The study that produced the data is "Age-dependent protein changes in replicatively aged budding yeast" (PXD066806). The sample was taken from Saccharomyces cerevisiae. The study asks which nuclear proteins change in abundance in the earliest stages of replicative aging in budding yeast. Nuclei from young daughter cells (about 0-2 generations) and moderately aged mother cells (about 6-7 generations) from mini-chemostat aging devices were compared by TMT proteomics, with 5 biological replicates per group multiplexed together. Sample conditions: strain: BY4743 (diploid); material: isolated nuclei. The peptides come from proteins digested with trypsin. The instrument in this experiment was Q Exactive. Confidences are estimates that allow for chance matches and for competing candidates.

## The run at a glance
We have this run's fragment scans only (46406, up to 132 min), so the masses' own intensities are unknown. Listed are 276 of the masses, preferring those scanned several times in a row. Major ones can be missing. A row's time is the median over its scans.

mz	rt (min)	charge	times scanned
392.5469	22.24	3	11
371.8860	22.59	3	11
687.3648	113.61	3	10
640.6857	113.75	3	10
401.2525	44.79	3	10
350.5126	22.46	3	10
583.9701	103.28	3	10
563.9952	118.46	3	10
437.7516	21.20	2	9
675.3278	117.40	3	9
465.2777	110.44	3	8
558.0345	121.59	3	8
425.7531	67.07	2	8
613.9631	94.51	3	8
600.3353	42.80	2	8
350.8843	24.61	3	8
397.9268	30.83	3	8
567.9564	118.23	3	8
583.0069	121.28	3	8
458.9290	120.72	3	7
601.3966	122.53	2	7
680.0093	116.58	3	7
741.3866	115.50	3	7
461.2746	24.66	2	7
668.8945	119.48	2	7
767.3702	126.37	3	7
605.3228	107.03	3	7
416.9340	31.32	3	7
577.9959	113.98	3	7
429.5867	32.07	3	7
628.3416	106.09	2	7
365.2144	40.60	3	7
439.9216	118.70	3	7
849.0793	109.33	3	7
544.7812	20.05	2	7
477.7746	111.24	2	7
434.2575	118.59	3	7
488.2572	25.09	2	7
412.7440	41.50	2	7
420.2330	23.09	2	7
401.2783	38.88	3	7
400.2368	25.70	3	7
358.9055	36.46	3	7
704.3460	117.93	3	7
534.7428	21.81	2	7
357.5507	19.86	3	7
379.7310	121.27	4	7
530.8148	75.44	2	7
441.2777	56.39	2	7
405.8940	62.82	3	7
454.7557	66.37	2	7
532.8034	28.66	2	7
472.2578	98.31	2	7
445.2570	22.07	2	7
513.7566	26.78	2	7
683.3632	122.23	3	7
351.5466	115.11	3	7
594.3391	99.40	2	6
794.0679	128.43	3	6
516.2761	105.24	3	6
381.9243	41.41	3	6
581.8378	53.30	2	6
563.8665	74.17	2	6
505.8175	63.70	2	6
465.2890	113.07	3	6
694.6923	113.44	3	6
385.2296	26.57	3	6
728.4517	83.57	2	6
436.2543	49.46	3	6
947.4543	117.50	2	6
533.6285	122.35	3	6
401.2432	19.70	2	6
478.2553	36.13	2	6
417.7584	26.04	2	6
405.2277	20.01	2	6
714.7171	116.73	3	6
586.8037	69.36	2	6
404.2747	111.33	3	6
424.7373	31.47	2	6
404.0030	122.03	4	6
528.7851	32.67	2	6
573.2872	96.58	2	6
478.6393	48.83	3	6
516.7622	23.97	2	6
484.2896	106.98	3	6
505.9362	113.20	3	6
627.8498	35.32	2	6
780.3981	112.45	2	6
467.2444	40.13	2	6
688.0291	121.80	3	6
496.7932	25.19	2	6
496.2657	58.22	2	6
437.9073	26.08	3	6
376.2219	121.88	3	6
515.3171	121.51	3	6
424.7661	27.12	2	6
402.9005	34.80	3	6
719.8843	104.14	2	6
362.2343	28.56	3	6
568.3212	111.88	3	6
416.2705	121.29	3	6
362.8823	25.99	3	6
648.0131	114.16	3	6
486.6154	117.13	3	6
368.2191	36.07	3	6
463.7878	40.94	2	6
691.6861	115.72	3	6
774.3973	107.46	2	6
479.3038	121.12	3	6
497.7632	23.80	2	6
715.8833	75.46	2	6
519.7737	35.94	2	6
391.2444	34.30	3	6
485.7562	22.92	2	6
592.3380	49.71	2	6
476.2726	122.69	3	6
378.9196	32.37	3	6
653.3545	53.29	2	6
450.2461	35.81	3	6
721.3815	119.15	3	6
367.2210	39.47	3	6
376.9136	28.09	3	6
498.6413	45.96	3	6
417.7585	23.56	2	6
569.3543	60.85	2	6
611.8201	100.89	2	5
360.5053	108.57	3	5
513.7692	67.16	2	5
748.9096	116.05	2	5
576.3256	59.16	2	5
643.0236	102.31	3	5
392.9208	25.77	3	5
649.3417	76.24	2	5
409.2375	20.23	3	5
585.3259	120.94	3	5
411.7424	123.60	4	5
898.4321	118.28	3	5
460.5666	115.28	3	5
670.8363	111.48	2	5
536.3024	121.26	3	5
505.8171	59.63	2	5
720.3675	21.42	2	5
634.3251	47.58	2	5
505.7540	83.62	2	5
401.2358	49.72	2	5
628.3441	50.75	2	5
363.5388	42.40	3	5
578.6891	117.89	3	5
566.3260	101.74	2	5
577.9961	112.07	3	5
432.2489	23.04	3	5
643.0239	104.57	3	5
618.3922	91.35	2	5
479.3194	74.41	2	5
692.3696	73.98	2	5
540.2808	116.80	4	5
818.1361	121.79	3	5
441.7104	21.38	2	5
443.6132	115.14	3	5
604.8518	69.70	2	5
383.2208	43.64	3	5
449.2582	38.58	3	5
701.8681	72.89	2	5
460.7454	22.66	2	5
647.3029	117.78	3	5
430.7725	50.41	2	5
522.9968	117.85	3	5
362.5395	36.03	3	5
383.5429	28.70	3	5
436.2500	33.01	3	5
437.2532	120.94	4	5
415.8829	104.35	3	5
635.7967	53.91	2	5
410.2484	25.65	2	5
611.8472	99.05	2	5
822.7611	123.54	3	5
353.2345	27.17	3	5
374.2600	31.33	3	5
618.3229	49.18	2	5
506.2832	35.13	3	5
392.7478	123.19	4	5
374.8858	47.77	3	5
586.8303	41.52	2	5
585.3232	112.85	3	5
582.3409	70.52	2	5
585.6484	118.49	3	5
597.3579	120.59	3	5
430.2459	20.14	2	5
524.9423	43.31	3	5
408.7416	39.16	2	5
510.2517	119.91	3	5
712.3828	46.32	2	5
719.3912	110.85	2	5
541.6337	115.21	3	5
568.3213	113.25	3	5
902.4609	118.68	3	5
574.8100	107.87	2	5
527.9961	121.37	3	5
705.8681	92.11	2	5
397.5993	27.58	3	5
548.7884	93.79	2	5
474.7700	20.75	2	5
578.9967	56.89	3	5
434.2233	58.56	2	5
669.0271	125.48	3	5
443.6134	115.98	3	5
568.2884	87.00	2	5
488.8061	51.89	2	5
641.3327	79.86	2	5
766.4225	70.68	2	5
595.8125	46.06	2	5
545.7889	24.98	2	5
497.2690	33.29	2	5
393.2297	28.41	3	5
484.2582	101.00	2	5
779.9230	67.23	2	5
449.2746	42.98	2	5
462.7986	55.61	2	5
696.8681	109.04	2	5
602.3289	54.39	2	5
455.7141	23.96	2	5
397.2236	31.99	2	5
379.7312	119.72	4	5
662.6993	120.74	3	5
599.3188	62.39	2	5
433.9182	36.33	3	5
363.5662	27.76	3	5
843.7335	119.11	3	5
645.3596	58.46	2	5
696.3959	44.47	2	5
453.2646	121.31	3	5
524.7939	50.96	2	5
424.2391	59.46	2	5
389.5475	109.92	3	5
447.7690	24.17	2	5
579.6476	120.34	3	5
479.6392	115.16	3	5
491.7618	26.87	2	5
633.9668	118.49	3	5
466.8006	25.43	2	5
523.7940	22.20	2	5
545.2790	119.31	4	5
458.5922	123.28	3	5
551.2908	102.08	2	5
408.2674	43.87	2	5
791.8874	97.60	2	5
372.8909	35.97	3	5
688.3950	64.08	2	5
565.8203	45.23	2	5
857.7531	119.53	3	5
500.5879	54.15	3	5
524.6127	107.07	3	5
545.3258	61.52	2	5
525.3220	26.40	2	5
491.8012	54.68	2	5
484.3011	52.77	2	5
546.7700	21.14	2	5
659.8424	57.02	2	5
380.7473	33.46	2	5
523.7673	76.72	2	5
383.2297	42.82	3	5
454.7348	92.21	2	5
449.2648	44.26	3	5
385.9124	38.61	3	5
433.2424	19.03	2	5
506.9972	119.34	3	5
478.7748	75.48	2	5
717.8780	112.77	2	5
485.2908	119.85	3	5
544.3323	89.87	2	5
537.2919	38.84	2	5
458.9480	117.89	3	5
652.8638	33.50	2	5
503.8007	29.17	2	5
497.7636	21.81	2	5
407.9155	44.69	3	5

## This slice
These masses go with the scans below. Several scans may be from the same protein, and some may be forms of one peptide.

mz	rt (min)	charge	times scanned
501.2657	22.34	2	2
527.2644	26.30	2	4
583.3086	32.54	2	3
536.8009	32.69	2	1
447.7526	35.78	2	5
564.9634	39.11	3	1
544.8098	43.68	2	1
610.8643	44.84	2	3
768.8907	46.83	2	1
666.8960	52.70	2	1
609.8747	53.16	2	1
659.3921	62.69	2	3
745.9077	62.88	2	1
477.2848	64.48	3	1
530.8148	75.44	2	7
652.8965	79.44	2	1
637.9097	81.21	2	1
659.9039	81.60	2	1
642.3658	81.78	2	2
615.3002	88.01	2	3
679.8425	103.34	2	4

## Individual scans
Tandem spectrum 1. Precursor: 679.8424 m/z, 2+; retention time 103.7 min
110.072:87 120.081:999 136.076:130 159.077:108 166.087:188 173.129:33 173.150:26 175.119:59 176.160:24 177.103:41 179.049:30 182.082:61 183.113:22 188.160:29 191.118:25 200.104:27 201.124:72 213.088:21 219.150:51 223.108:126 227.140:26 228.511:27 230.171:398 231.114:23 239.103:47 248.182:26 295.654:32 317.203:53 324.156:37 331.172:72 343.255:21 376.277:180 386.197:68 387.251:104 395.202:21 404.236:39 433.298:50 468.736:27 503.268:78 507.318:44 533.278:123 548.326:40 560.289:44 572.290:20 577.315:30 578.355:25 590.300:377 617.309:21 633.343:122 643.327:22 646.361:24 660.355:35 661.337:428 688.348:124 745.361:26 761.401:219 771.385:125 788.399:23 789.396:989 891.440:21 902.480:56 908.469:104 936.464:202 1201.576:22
Call: [+229.1629]-SSEGAQFVTGF 0.99
Fragment annotation: [(120.081, "Imm-F"), (159.077, "TG internal"), (166.087, "y1"), (173.129, "VT-CO internal"), (183.113, "VT-H2O internal"), (200.104, "AQ internal"), (201.124, "VT internal"), (223.108, "y2"), (230.171, "cleaved tag"), (317.203, "b1"), (324.156, "y3"), (404.236, "b2"), (533.278, "b3"), (572.290, "b4-H2O"), (590.300, "b4"), (633.343, "a5"), (643.327, "b5-H2O"), (661.337, "b5"), (761.401, "a6"), (771.385, "b6-H2O"), (789.396, "b6"), (908.469, "a7"), (936.464, "b7")]

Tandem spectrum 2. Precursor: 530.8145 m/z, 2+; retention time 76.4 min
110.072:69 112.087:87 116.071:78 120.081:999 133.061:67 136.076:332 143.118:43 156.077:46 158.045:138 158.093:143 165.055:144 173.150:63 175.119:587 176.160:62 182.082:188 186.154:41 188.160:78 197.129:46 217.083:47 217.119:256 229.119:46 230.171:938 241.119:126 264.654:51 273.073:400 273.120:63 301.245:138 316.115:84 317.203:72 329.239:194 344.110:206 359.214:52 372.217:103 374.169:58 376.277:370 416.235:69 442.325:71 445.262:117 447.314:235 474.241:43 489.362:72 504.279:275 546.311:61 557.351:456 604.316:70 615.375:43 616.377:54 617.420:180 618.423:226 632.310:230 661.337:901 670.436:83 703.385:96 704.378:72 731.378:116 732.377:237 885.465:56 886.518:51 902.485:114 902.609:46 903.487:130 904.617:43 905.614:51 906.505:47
Call: [+229.1629]-VLDITDR 0.95
Fragment annotation: [(112.087, "Imm-R-NH3"), (158.093, "y1-NH3"), (175.119, "y1"), (230.171, "cleaved tag"), (273.120, "y2-NH3"), (301.245, "a1"), (329.239, "b1"), (374.169, "y3-NH3"), (442.325, "b2"), (504.279, "y4"), (557.351, "b3"), (670.436, "b4"), (886.518, "b6")]

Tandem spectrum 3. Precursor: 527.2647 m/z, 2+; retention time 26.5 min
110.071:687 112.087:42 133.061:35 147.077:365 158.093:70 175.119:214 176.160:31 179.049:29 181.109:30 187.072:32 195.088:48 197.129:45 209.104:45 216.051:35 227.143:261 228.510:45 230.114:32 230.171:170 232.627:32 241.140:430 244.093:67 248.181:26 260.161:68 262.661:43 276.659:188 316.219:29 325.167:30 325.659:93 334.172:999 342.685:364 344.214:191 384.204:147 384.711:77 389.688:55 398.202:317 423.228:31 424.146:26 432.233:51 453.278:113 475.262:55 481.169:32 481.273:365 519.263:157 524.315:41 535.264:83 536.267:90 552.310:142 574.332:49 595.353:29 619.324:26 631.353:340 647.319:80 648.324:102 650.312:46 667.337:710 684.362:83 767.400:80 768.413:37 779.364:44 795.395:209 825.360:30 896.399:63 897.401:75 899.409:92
Call: [+229.1629]-SSDQMTR 0.30; or something else 0.70
Fragment annotation: [(112.087, "Imm-R-NH3"), (158.093, "y1-NH3"), (175.119, "y1"), (230.171, "cleaved tag"), (519.263, "b3"), (535.264, "y4"), (619.324, "a4"), (647.319, "b4")]

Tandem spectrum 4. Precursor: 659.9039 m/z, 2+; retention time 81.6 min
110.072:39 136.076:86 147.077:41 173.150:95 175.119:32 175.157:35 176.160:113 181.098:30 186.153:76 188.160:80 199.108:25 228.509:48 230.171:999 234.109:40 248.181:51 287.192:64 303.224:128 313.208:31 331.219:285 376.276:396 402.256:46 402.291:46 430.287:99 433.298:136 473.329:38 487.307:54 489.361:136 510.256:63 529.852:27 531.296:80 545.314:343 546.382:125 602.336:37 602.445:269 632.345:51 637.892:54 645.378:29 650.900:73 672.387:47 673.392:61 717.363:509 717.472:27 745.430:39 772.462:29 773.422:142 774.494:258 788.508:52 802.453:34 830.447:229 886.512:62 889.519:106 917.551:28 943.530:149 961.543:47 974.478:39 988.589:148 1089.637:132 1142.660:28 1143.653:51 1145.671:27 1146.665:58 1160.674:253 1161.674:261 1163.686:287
Call: [+229.1629]-TAEEILGK[+229.1629] 0.80; or something else 0.20
Fragment annotation: [(230.171, "cleaved tag"), (303.224, "a1"), (331.219, "b1"), (376.276, "y1"), (402.256, "b2"), (433.298, "y2"), (531.296, "b3"), (546.382, "y3"), (650.900, "p-H2O(2+)"), (745.430, "a5"), (773.422, "b5"), (788.508, "y5"), (886.512, "b6"), (917.551, "y6"), (943.530, "b7"), (988.589, "y7")]

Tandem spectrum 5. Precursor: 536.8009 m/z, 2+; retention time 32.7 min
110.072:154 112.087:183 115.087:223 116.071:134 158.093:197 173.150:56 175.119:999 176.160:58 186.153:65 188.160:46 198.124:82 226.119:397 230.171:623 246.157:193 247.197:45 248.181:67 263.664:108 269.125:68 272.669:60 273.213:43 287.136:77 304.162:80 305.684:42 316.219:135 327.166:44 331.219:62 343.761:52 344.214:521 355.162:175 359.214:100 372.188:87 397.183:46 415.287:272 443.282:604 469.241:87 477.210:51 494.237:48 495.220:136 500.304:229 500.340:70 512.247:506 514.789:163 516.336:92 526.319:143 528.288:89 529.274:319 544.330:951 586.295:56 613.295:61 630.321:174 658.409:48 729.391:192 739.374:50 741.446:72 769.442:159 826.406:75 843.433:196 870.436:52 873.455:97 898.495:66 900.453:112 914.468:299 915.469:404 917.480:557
Call: [+229.1629]-NVTPQER 0.99
Fragment annotation: [(112.087, "Imm-R-NH3"), (158.093, "y1-NH3"), (175.119, "y1"), (198.124, "PQ-CO internal"), (226.119, "PQ internal"), (230.171, "cleaved tag"), (287.136, "y2-NH3"), (304.162, "y2"), (316.219, "a1"), (327.166, "TPQ internal"), (344.214, "b1"), (355.162, "PQE internal"), (415.287, "a2"), (443.282, "b2"), (512.247, "y4-NH3"), (516.336, "a3"), (526.319, "b3-H2O"), (528.288, "p-NH3(2+)"), (529.274, "y4"), (544.330, "b3"), (613.295, "y5-NH3"), (630.321, "y5"), (729.391, "y6"), (741.446, "a5"), (769.442, "b5")]

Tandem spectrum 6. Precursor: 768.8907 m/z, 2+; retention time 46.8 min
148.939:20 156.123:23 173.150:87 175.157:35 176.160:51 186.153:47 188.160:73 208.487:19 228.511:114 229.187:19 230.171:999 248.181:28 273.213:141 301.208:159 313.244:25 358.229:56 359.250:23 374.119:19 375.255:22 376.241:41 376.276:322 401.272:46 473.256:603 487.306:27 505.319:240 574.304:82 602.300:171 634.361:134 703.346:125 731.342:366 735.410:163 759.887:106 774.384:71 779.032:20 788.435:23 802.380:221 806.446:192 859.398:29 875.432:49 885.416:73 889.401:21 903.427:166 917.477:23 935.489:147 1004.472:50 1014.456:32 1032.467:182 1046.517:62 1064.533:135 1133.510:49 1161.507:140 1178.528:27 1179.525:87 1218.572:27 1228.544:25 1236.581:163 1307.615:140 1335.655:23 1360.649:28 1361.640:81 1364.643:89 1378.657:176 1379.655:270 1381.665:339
Call: [+229.1629]-AGDEEATEEK[+229.1629] 0.99
Fragment annotation: [(230.171, "cleaved tag"), (273.213, "a1"), (301.208, "b1"), (358.229, "b2"), (359.250, "y1-NH3"), (374.119, "DEE internal"), (376.276, "y1"), (473.256, "b3"), (487.306, "y2-H2O"), (505.319, "y2"), (574.304, "a4"), (602.300, "b4"), (634.361, "y3"), (703.346, "a5"), (731.342, "b5"), (735.410, "y4"), (759.887, "p-H2O(2+)"), (774.384, "a6"), (788.435, "y5-H2O"), (802.380, "b6"), (806.446, "y5"), (875.432, "a7"), (885.416, "b7-H2O"), (903.427, "b7"), (917.477, "y6-H2O"), (935.489, "y6"), (1004.472, "a8"), (1014.456, "b8-H2O"), (1032.467, "b8"), (1046.517, "y7-H2O"), (1064.533, "y7"), (1161.507, "b9"), (1218.572, "y9-H2O"), (1236.581, "y9")]

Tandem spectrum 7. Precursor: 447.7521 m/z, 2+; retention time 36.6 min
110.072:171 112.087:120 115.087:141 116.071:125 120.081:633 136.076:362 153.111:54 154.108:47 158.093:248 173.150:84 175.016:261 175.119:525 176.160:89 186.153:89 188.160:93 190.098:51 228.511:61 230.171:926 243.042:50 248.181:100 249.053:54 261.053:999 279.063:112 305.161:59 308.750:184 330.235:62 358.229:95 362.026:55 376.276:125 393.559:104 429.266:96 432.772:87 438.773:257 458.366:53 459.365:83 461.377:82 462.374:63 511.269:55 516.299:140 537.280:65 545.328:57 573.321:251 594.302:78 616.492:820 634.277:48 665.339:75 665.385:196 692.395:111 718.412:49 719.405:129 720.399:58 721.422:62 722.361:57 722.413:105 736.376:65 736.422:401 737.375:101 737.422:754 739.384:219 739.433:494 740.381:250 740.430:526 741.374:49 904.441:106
Call: [+229.1629]-GAASGFR 0.95
Fragment annotation: [(112.087, "Imm-R-NH3"), (120.081, "Imm-F"), (158.093, "y1-NH3"), (175.119, "y1"), (230.171, "cleaved tag"), (305.161, "y2-NH3"), (330.235, "a2"), (358.229, "b2"), (429.266, "b3"), (516.299, "b4"), (537.280, "y5"), (545.328, "a5"), (573.321, "b5")]

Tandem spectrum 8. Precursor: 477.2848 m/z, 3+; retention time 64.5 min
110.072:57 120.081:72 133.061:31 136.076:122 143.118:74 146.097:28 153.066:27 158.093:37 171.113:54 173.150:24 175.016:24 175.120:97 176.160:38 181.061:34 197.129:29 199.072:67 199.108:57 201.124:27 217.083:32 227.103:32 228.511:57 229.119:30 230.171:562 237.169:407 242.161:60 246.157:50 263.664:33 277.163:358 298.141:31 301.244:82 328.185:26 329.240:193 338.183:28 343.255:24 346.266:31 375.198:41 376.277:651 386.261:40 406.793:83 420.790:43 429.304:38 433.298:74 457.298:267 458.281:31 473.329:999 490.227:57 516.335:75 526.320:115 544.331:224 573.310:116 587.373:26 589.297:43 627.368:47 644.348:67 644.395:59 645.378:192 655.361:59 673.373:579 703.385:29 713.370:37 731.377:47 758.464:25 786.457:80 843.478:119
Call: [+229.1629]-VQSELGNPK[+229.1629] 0.99
Fragment annotation: [(143.118, "LG-CO internal"), (171.113, "LG internal"), (199.072, "SE-H2O internal"), (217.083, "SE internal"), (230.171, "cleaved tag"), (237.169, "y2(2+)"), (301.244, "a1"), (329.240, "b1"), (376.277, "y1"), (429.304, "a2"), (457.298, "b2"), (473.329, "y2"), (516.335, "a3"), (526.320, "b3-H2O"), (544.331, "b3"), (587.373, "y3"), (627.368, "y4-NH3"), (644.395, "y4"), (645.378, "a4"), (655.361, "b4-H2O"), (673.373, "b4"), (758.464, "a5"), (786.457, "b5"), (843.478, "b6")]

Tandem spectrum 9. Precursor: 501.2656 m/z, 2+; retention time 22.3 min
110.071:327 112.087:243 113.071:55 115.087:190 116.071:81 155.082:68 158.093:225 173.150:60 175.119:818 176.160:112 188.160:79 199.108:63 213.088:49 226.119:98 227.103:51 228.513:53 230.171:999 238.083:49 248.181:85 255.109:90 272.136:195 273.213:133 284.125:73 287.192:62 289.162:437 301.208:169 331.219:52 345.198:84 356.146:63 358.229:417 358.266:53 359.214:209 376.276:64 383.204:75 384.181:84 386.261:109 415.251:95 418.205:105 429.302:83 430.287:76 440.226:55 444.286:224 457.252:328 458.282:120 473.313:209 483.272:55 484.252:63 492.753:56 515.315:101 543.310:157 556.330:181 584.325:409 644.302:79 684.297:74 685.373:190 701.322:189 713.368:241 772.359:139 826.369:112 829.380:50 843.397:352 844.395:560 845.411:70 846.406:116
Call: [+229.1629]-AGPEENR 0.95
Fragment annotation: [(112.087, "Imm-R-NH3"), (158.093, "y1-NH3"), (175.119, "y1"), (230.171, "cleaved tag"), (272.136, "y2-NH3"), (273.213, "a1"), (284.125, "GPE internal"), (289.162, "y2"), (301.208, "b1"), (356.146, "PEE internal"), (358.229, "b2"), (418.205, "y3"), (492.753, "p-NH3(2+)"), (556.330, "a4"), (584.325, "b4"), (644.302, "y5"), (684.297, "y6-NH3"), (685.373, "a5"), (701.322, "y6"), (713.368, "b5")]

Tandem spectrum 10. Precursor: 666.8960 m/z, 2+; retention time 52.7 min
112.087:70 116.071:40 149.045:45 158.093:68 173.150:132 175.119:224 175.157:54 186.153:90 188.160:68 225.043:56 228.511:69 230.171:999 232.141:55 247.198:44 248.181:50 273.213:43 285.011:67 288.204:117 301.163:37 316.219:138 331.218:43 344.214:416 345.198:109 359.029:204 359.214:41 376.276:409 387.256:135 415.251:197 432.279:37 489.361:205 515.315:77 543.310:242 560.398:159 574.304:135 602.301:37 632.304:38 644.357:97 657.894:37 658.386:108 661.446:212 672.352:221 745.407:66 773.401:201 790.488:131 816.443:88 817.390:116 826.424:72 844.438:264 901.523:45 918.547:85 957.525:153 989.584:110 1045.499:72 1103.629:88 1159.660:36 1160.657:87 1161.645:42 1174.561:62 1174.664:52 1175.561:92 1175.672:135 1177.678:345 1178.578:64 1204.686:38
Call: [+229.1629]-NAQETALK[+229.1629] 0.99
Fragment annotation: [(230.171, "cleaved tag"), (316.219, "a1"), (344.214, "b1"), (376.276, "y1"), (387.256, "a2"), (415.251, "b2"), (489.361, "y2"), (515.315, "a3"), (543.310, "b3"), (560.398, "y3"), (644.357, "a4"), (657.894, "p-H2O(2+)"), (658.386, "p-NH3(2+)"), (661.446, "y4"), (672.352, "b4"), (745.407, "a5"), (773.401, "b5"), (790.488, "y5"), (816.443, "a6"), (826.424, "b6-H2O"), (844.438, "b6"), (901.523, "y6-NH3"), (918.547, "y6"), (957.525, "b7"), (989.584, "y7")]

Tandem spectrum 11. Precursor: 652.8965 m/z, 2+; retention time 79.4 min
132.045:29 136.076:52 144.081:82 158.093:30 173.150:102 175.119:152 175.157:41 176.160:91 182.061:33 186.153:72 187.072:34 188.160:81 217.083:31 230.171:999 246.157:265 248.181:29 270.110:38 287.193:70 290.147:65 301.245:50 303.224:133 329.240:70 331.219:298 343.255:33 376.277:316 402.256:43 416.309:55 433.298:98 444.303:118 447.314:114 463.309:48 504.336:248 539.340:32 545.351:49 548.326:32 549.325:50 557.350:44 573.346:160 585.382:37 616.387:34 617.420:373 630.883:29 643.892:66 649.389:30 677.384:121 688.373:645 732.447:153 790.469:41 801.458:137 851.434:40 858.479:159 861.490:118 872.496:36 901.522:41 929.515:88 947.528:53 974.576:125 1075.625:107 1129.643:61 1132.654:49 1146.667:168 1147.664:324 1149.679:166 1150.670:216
Call: [+229.1629]-TLEDLGAK[+229.1629] 0.99
Fragment annotation: [(230.171, "cleaved tag"), (303.224, "a1"), (331.219, "b1"), (376.277, "y1"), (416.309, "a2"), (444.303, "b2"), (447.314, "y2"), (504.336, "y3"), (545.351, "a3"), (573.346, "b3"), (617.420, "y4"), (643.892, "p-H2O(2+)"), (688.373, "b4"), (732.447, "y5"), (801.458, "b5"), (858.479, "b6"), (861.490, "y6"), (901.522, "a7"), (929.515, "b7"), (974.576, "y7")]

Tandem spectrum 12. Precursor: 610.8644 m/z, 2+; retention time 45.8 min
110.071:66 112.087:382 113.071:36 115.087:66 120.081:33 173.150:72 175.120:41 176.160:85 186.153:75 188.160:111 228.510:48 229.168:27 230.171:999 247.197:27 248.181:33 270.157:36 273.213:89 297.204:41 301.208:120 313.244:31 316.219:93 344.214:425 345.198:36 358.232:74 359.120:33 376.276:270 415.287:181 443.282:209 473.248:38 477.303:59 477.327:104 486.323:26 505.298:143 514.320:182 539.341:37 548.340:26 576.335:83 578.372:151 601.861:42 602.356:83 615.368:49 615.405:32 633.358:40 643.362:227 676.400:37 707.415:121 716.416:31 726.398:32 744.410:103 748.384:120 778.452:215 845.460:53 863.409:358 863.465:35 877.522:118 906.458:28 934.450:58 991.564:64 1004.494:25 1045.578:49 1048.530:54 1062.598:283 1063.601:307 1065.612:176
Call: [+229.1629]-NVAETTK[+229.1629] 0.99
Fragment annotation: [(230.171, "cleaved tag"), (316.219, "a1"), (344.214, "b1"), (376.276, "y1"), (415.287, "a2"), (443.282, "b2"), (477.327, "y2"), (486.323, "a3"), (514.320, "b3"), (578.372, "y3"), (601.861, "p-H2O(2+)"), (602.356, "p-NH3(2+)"), (615.368, "a4"), (643.362, "b4"), (707.415, "y4"), (716.416, "a5"), (726.398, "b5-H2O"), (744.410, "b5"), (778.452, "y5"), (845.460, "b6"), (877.522, "y6")]

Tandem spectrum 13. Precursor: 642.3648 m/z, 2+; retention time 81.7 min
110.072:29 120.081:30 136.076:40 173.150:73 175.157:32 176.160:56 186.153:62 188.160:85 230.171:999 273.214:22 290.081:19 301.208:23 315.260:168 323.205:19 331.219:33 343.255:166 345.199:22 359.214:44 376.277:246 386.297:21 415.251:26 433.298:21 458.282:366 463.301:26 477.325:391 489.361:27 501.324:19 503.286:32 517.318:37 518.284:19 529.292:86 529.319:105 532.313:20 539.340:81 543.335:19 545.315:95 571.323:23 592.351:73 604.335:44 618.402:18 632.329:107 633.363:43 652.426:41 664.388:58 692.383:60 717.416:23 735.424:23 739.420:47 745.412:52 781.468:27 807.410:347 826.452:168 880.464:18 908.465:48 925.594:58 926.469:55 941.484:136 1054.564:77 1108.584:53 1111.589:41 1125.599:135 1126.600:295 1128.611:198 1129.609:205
Call: [+229.1629]-LDSFDTK[+229.1629] 0.99
Fragment annotation: [(120.081, "Imm-F"), (230.171, "cleaved tag"), (315.260, "a1"), (343.255, "b1"), (376.277, "y1"), (458.282, "b2"), (477.325, "y2"), (517.318, "a3"), (545.315, "b3"), (592.351, "y3"), (633.363, "p-H2O(2+)"), (664.388, "a4"), (692.383, "b4"), (739.420, "y4"), (807.410, "b5"), (826.452, "y5"), (880.464, "a6"), (908.465, "b6"), (941.484, "y6")]

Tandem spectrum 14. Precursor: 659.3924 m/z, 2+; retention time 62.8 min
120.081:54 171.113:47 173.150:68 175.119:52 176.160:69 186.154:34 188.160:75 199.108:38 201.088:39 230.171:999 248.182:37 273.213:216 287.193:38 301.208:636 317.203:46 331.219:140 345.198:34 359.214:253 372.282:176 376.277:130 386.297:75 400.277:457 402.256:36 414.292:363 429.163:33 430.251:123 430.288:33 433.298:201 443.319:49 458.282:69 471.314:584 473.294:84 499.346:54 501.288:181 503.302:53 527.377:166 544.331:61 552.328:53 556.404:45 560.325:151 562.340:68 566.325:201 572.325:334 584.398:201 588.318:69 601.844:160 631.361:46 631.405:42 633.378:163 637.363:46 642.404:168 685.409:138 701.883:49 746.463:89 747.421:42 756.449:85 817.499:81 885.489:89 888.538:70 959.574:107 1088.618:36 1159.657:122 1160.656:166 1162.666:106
Call: [+229.1629]-EAAAIAEGK[+229.1629] 0.99
Fragment annotation: [(230.171, "cleaved tag"), (331.219, "a1"), (359.214, "b1"), (376.277, "y1"), (402.256, "a2"), (430.251, "b2"), (433.298, "y2"), (473.294, "a3"), (501.288, "b3"), (544.331, "y3-H2O"), (562.340, "y3"), (572.325, "b4"), (633.378, "y4"), (685.409, "b5"), (746.463, "y5"), (756.449, "b6"), (817.499, "y6"), (885.489, "b7"), (888.538, "y7"), (959.574, "y8")]

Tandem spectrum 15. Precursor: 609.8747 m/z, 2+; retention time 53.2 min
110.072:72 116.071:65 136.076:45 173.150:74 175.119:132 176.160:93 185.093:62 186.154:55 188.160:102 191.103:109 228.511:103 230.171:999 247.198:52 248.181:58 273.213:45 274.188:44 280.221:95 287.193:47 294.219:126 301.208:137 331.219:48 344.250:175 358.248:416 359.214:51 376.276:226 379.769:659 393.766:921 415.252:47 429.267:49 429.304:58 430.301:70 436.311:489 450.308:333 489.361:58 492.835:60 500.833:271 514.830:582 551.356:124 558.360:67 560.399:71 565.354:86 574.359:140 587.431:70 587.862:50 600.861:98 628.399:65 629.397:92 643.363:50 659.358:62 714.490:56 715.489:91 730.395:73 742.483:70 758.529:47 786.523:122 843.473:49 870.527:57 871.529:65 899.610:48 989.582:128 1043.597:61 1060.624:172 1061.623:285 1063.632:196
Compared with scan 10, this peptide measures about 114.04 Da lighter. The peaks in common include that scan's y1, y2 and y3. Moved by the same mass: scan 10's b2 to 301.208 (b1 here), b3 to 429.267 (b2 here), b5 to 659.358 (b4 here), b6 to 730.395 (b5 here), b7 to 843.473 (b6 here).
Call: [+229.1629]-AQETALK[+229.1629] 0.60; or something else 0.40
Fragment annotation: [(230.171, "cleaved tag"), (273.213, "a1"), (301.208, "b1"), (376.276, "y1"), (429.267, "b2"), (489.361, "y2"), (560.399, "y3"), (659.358, "b4"), (730.395, "b5"), (843.473, "b6")]

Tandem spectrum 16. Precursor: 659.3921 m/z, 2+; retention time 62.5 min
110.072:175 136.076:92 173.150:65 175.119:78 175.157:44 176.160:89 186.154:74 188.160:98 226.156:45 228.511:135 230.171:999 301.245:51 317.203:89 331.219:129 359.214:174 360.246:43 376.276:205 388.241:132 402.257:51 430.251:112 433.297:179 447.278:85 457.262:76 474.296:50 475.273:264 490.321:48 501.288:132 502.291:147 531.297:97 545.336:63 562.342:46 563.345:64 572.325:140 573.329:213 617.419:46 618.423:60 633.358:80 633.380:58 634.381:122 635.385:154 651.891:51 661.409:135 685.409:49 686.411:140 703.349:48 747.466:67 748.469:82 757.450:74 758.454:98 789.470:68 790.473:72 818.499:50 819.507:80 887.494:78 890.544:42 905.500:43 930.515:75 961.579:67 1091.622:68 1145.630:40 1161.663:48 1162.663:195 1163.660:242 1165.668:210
Same precursor as scan 14 and at about the same time. The peaks in common include that scan's b2, b3, b4, b5, y1, y2, y3 and y4.
Call: [+229.1629]-EAAAIAEGK[+229.1629] 0.99
Fragment annotation: [(230.171, "cleaved tag"), (331.219, "a1"), (359.214, "b1"), (376.276, "y1"), (402.257, "a2"), (430.251, "b2"), (433.297, "y2"), (501.288, "b3"), (562.342, "y3"), (572.325, "b4"), (633.380, "y4"), (685.409, "b5")]

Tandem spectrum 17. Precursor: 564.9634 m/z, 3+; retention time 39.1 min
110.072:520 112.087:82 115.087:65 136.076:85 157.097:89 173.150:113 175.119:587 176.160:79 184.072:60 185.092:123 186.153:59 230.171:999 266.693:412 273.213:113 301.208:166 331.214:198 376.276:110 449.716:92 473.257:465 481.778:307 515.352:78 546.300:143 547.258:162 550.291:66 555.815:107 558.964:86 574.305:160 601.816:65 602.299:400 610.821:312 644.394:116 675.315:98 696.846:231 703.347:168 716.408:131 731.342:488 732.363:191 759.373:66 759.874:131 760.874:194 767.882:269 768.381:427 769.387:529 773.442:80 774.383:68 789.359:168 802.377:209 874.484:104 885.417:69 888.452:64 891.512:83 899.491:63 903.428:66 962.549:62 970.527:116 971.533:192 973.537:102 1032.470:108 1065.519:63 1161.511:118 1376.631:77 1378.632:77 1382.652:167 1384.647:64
Compared with scan 6, this peptide measures about 156.10 Da heavier. Shared peaks include that scan's b1, b3, b4, b5, b6, b7, b8 and b9. Shifted by that mass: scan 6's y4 to 891.512 (y5 here), y5 to 962.549 (y6 here).
Call: [+229.1629]-AGDEEATEEK[+229.1629]R 0.99
Fragment annotation: [(112.087, "Imm-R-NH3"), (175.119, "y1"), (230.171, "cleaved tag"), (266.693, "y2(2+)"), (273.213, "a1"), (301.208, "b1"), (331.214, "y3(2+)"), (473.257, "b3"), (481.778, "y6(2+)"), (515.352, "y2-NH3"), (546.300, "y7(2+)"), (558.964, "p-H2O(3+)"), (574.305, "a4"), (601.816, "y8-H2O(2+)"), (602.299, "b4"), (610.821, "y8(2+)"), (644.394, "y3-NH3"), (696.846, "y10(2+)"), (703.347, "a5"), (731.342, "b5"), (773.442, "y4-NH3"), (774.383, "a6"), (802.377, "b6"), (874.484, "y5-NH3"), (885.417, "b7-H2O"), (891.512, "y5"), (903.428, "b7"), (962.549, "y6"), (1032.470, "b8"), (1161.511, "b9")]

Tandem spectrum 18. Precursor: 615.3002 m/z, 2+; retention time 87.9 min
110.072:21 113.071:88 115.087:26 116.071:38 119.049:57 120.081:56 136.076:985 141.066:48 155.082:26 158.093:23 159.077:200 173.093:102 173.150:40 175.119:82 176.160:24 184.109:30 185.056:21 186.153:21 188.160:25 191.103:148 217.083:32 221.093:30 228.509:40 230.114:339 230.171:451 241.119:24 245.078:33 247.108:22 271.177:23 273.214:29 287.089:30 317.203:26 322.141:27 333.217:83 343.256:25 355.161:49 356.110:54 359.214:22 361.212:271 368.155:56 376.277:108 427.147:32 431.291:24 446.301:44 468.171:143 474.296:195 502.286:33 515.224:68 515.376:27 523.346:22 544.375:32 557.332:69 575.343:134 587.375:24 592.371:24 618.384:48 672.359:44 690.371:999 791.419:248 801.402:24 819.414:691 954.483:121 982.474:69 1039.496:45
Call: [+229.1629]-MLTDEYGTA 0.99
Fragment annotation: [(136.076, "Imm-Y"), (141.066, "GT-H2O internal"), (159.077, "GT internal"), (173.093, "y2-H2O"), (191.103, "y2"), (217.083, "TD internal"), (221.093, "YG internal"), (230.114, "y3-H2O"), (230.171, "cleaved tag"), (245.078, "DE internal"), (322.141, "YGT internal"), (333.217, "a1"), (361.212, "b1"), (446.301, "a2"), (474.296, "b2"), (557.332, "b3-H2O"), (575.343, "b3"), (672.359, "b4-H2O"), (690.371, "b4"), (791.419, "a5"), (801.402, "b5-H2O"), (819.414, "b5"), (954.483, "a6"), (982.474, "b6"), (1039.496, "b7")]

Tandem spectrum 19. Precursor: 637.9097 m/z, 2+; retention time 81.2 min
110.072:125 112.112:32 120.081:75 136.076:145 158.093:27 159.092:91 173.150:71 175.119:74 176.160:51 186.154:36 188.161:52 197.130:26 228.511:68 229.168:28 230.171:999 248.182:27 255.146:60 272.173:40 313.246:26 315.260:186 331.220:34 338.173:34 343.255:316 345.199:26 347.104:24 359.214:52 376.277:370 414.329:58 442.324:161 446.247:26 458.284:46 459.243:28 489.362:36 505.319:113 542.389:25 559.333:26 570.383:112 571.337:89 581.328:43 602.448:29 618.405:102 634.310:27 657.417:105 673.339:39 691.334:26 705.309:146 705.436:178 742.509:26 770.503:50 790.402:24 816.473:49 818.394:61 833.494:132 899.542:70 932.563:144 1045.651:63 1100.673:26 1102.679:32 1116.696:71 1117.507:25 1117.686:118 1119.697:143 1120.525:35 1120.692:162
Call: [+229.1629]-LVQSLEK[+229.1629] 0.90
Fragment annotation: [(230.171, "cleaved tag"), (315.260, "a1"), (343.255, "b1"), (376.277, "y1"), (414.329, "a2"), (442.324, "b2"), (505.319, "y2"), (542.389, "a3"), (570.383, "b3"), (618.405, "y3"), (657.417, "b4"), (705.436, "y4"), (742.509, "a5"), (770.503, "b5"), (816.473, "y5-NH3"), (833.494, "y5"), (899.542, "b6"), (932.563, "y6")]

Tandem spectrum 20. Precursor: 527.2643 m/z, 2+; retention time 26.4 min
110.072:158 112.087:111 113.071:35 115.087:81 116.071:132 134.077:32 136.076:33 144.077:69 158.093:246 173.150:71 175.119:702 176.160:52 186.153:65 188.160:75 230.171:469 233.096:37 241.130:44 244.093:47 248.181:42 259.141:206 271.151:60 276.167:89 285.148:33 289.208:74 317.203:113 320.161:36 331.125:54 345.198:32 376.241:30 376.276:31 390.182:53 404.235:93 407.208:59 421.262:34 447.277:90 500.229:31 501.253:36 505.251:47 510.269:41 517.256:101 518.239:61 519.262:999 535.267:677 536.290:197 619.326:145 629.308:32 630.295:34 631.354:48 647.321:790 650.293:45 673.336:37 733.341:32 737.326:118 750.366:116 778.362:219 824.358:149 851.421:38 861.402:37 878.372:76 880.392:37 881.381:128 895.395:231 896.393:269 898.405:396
Call: [+229.1629]-SSDQMTR 0.95
Fragment annotation: [(112.087, "Imm-R-NH3"), (158.093, "y1-NH3"), (175.119, "y1"), (230.171, "cleaved tag"), (233.096, "MT internal"), (244.093, "DQ internal"), (259.141, "y2-NH3"), (276.167, "y2"), (289.208, "a1"), (317.203, "b1"), (331.125, "SDQ internal"), (376.241, "a2"), (390.182, "y3-NH3"), (404.235, "b2"), (407.208, "y3"), (501.253, "b3-H2O"), (517.256, "y4-H2O"), (518.239, "y4-NH3"), (519.262, "b3"), (535.267, "y4"), (619.326, "a4"), (629.308, "b4-H2O"), (630.295, "b4-NH3"), (647.321, "b4"), (650.293, "y5"), (737.326, "y6"), (750.366, "a5"), (778.362, "b5"), (861.402, "b6-H2O")]

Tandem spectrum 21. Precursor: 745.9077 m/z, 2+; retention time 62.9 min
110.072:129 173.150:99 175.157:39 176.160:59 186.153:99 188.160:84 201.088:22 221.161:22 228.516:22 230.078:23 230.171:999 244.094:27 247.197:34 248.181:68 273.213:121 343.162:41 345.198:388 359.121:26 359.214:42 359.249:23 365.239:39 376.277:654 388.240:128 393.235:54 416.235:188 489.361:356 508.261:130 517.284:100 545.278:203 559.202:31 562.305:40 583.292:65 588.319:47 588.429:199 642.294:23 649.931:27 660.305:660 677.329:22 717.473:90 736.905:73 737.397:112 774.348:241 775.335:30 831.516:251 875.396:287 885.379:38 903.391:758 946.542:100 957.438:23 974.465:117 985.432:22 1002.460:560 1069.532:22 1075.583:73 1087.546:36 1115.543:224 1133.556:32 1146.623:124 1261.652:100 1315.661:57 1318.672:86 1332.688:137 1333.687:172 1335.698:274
Call: [+229.1629]-DAEDNEVIK[+229.1629] 0.99
Fragment annotation: [(201.088, "AE internal"), (230.078, "DN internal"), (230.171, "cleaved tag"), (244.094, "NE internal"), (343.162, "NEV internal"), (345.198, "b1"), (359.121, "EDN internal"), (359.249, "y1-NH3"), (376.277, "y1"), (388.240, "a2"), (416.235, "b2"), (489.361, "y2"), (517.284, "a3"), (545.278, "b3"), (588.429, "y3"), (642.294, "b4-H2O"), (660.305, "b4"), (717.473, "y4"), (736.905, "p-H2O(2+)"), (737.397, "p-NH3(2+)"), (774.348, "b5"), (831.516, "y5"), (875.396, "a6"), (885.379, "b6-H2O"), (903.391, "b6"), (946.542, "y6"), (974.465, "a7"), (985.432, "b7-NH3"), (1002.460, "b7"), (1075.583, "y7"), (1087.546, "a8"), (1115.543, "b8"), (1146.623, "y8")]

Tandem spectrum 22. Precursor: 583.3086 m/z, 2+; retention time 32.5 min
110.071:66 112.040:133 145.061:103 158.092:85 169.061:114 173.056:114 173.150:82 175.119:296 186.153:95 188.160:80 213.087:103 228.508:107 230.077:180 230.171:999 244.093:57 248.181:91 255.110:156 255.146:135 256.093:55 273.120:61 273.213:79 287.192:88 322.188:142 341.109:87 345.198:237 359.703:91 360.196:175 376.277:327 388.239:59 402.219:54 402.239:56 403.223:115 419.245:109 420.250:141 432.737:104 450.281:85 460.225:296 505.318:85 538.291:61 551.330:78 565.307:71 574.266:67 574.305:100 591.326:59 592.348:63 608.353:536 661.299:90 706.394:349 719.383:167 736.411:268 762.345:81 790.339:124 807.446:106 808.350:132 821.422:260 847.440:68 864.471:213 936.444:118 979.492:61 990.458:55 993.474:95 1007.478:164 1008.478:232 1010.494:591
Call: [+229.1629]-DDGGSEK[+229.1629] 0.95
Fragment annotation: [(230.077, "DGG internal"), (230.171, "cleaved tag"), (345.198, "b1"), (376.277, "y1"), (460.225, "b2"), (505.318, "y2"), (574.266, "b4"), (574.305, "p-H2O(2+)"), (592.348, "y3"), (661.299, "b5"), (706.394, "y5"), (762.345, "a6"), (790.339, "b6"), (821.422, "y6")]

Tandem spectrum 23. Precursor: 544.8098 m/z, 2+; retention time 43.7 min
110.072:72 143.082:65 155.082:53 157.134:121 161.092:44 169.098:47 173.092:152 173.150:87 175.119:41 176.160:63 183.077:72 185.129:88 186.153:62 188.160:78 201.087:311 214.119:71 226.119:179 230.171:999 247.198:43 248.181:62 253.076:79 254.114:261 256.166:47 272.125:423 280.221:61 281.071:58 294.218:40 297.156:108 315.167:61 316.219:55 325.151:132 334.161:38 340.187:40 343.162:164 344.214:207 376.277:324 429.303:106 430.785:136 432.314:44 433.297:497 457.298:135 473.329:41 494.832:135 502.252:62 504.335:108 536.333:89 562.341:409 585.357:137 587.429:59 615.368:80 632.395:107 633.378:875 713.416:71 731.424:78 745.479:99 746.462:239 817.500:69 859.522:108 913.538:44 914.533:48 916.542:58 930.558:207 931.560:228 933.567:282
Compared with scan 16, the neutral mass is about 229.16 Da lighter. Recurring here: scan 16's y1, y2, y3 and y4. Moved by the same mass: that scan's b2 to 201.087, b3 to 272.125, b4 to 343.162.
Call: EAAAIAEGK[+229.1629] 0.99
Fragment annotation: [(143.082, "AA internal"), (157.134, "AI-CO internal"), (173.092, "a2"), (183.077, "b2-H2O"), (185.129, "AI internal"), (201.087, "b2"), (214.119, "AAA internal"), (230.171, "cleaved tag"), (254.114, "b3-H2O"), (256.166, "AAI internal"), (272.125, "b3"), (315.167, "a4"), (325.151, "b4-H2O"), (343.162, "b4"), (376.277, "y1"), (433.297, "y2"), (562.341, "y3"), (615.368, "y4-H2O"), (633.378, "y4"), (746.462, "y5"), (817.500, "y6")]

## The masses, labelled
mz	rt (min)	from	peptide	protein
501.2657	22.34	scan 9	[+229.1629]-AGPEENR	ACH1
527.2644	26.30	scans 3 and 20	[+229.1629]-SSDQMTR	DID4
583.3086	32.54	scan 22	[+229.1629]-DDGGSEK[+229.1629]	ETT1
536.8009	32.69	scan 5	[+229.1629]-NVTPQER	DID4
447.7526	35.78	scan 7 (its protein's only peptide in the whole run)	[+229.1629]-GAASGFR	HLJ1 (rests on one peptide)
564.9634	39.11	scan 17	[+229.1629]-AGDEEATEEK[+229.1629]R	ETT1
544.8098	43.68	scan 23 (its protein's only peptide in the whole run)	EAAAIAEGK[+229.1629]	RPL8B (rests on one peptide)
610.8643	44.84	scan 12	[+229.1629]-NVAETTK[+229.1629]	ATP4
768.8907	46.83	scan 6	[+229.1629]-AGDEEATEEK[+229.1629]	ETT1
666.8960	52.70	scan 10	[+229.1629]-NAQETALK[+229.1629]	ETT1
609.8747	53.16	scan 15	[+229.1629]-AQETALK[+229.1629] (uncertain)	ETT1 (or a close relative), if the peptide is right
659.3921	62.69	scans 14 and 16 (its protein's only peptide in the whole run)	[+229.1629]-EAAAIAEGK[+229.1629]	RPL8B (rests on one peptide)
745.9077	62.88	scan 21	[+229.1629]-DAEDNEVIK[+229.1629]	SUP45
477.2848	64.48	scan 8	[+229.1629]-VQSELGNPK[+229.1629]	ATP4
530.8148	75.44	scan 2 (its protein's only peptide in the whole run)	[+229.1629]-VLDITDR	IRC24 (rests on one peptide)
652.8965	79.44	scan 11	[+229.1629]-TLEDLGAK[+229.1629]	MNP1
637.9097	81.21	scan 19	[+229.1629]-LVQSLEK[+229.1629]	SUP45
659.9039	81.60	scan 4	[+229.1629]-TAEEILGK[+229.1629] (uncertain)	ETT1, if the peptide is right
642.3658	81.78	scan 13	[+229.1629]-LDSFDTK[+229.1629]	MNP1
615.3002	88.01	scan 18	[+229.1629]-MLTDEYGTA	SUP45
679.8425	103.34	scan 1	[+229.1629]-SSEGAQFVTGF	SUP45

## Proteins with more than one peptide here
- Scans 1, 18, 19 and 21: 4 peptides of Eukaryotic peptide chain release factor subunit 1 (SUP45, P12385). These scans cover residues 17-23, 48-56, 332-340 and 391-401 of its 437 residues.
- Scans 5 and 20: 2 peptides of DOA4-independent degradation protein 4 (DID4, P36108). These scans cover residues 11-17 and 98-104 of its 232 residues. Scan 3 may belong here too.
- Scans 6, 10, 17 and 22: 4 peptides of Enhancer of translation termination 1 (ETT1, Q08421). These scans cover residues 119-129, 317-323 and 331-338 of its 412 residues. Scans 4 and 15 may belong here too.
- Scans 8 and 12: 2 peptides of ATP synthase subunit 4, mitochondrial (ATP4, P05626). These scans cover residues 150-156 and 215-223 of its 244 residues.
- Scans 11 and 13: 2 peptides of Large ribosomal subunit protein bL12m (MNP1, P53163). These scans cover residues 131-137 and 183-190 of its 194 residues.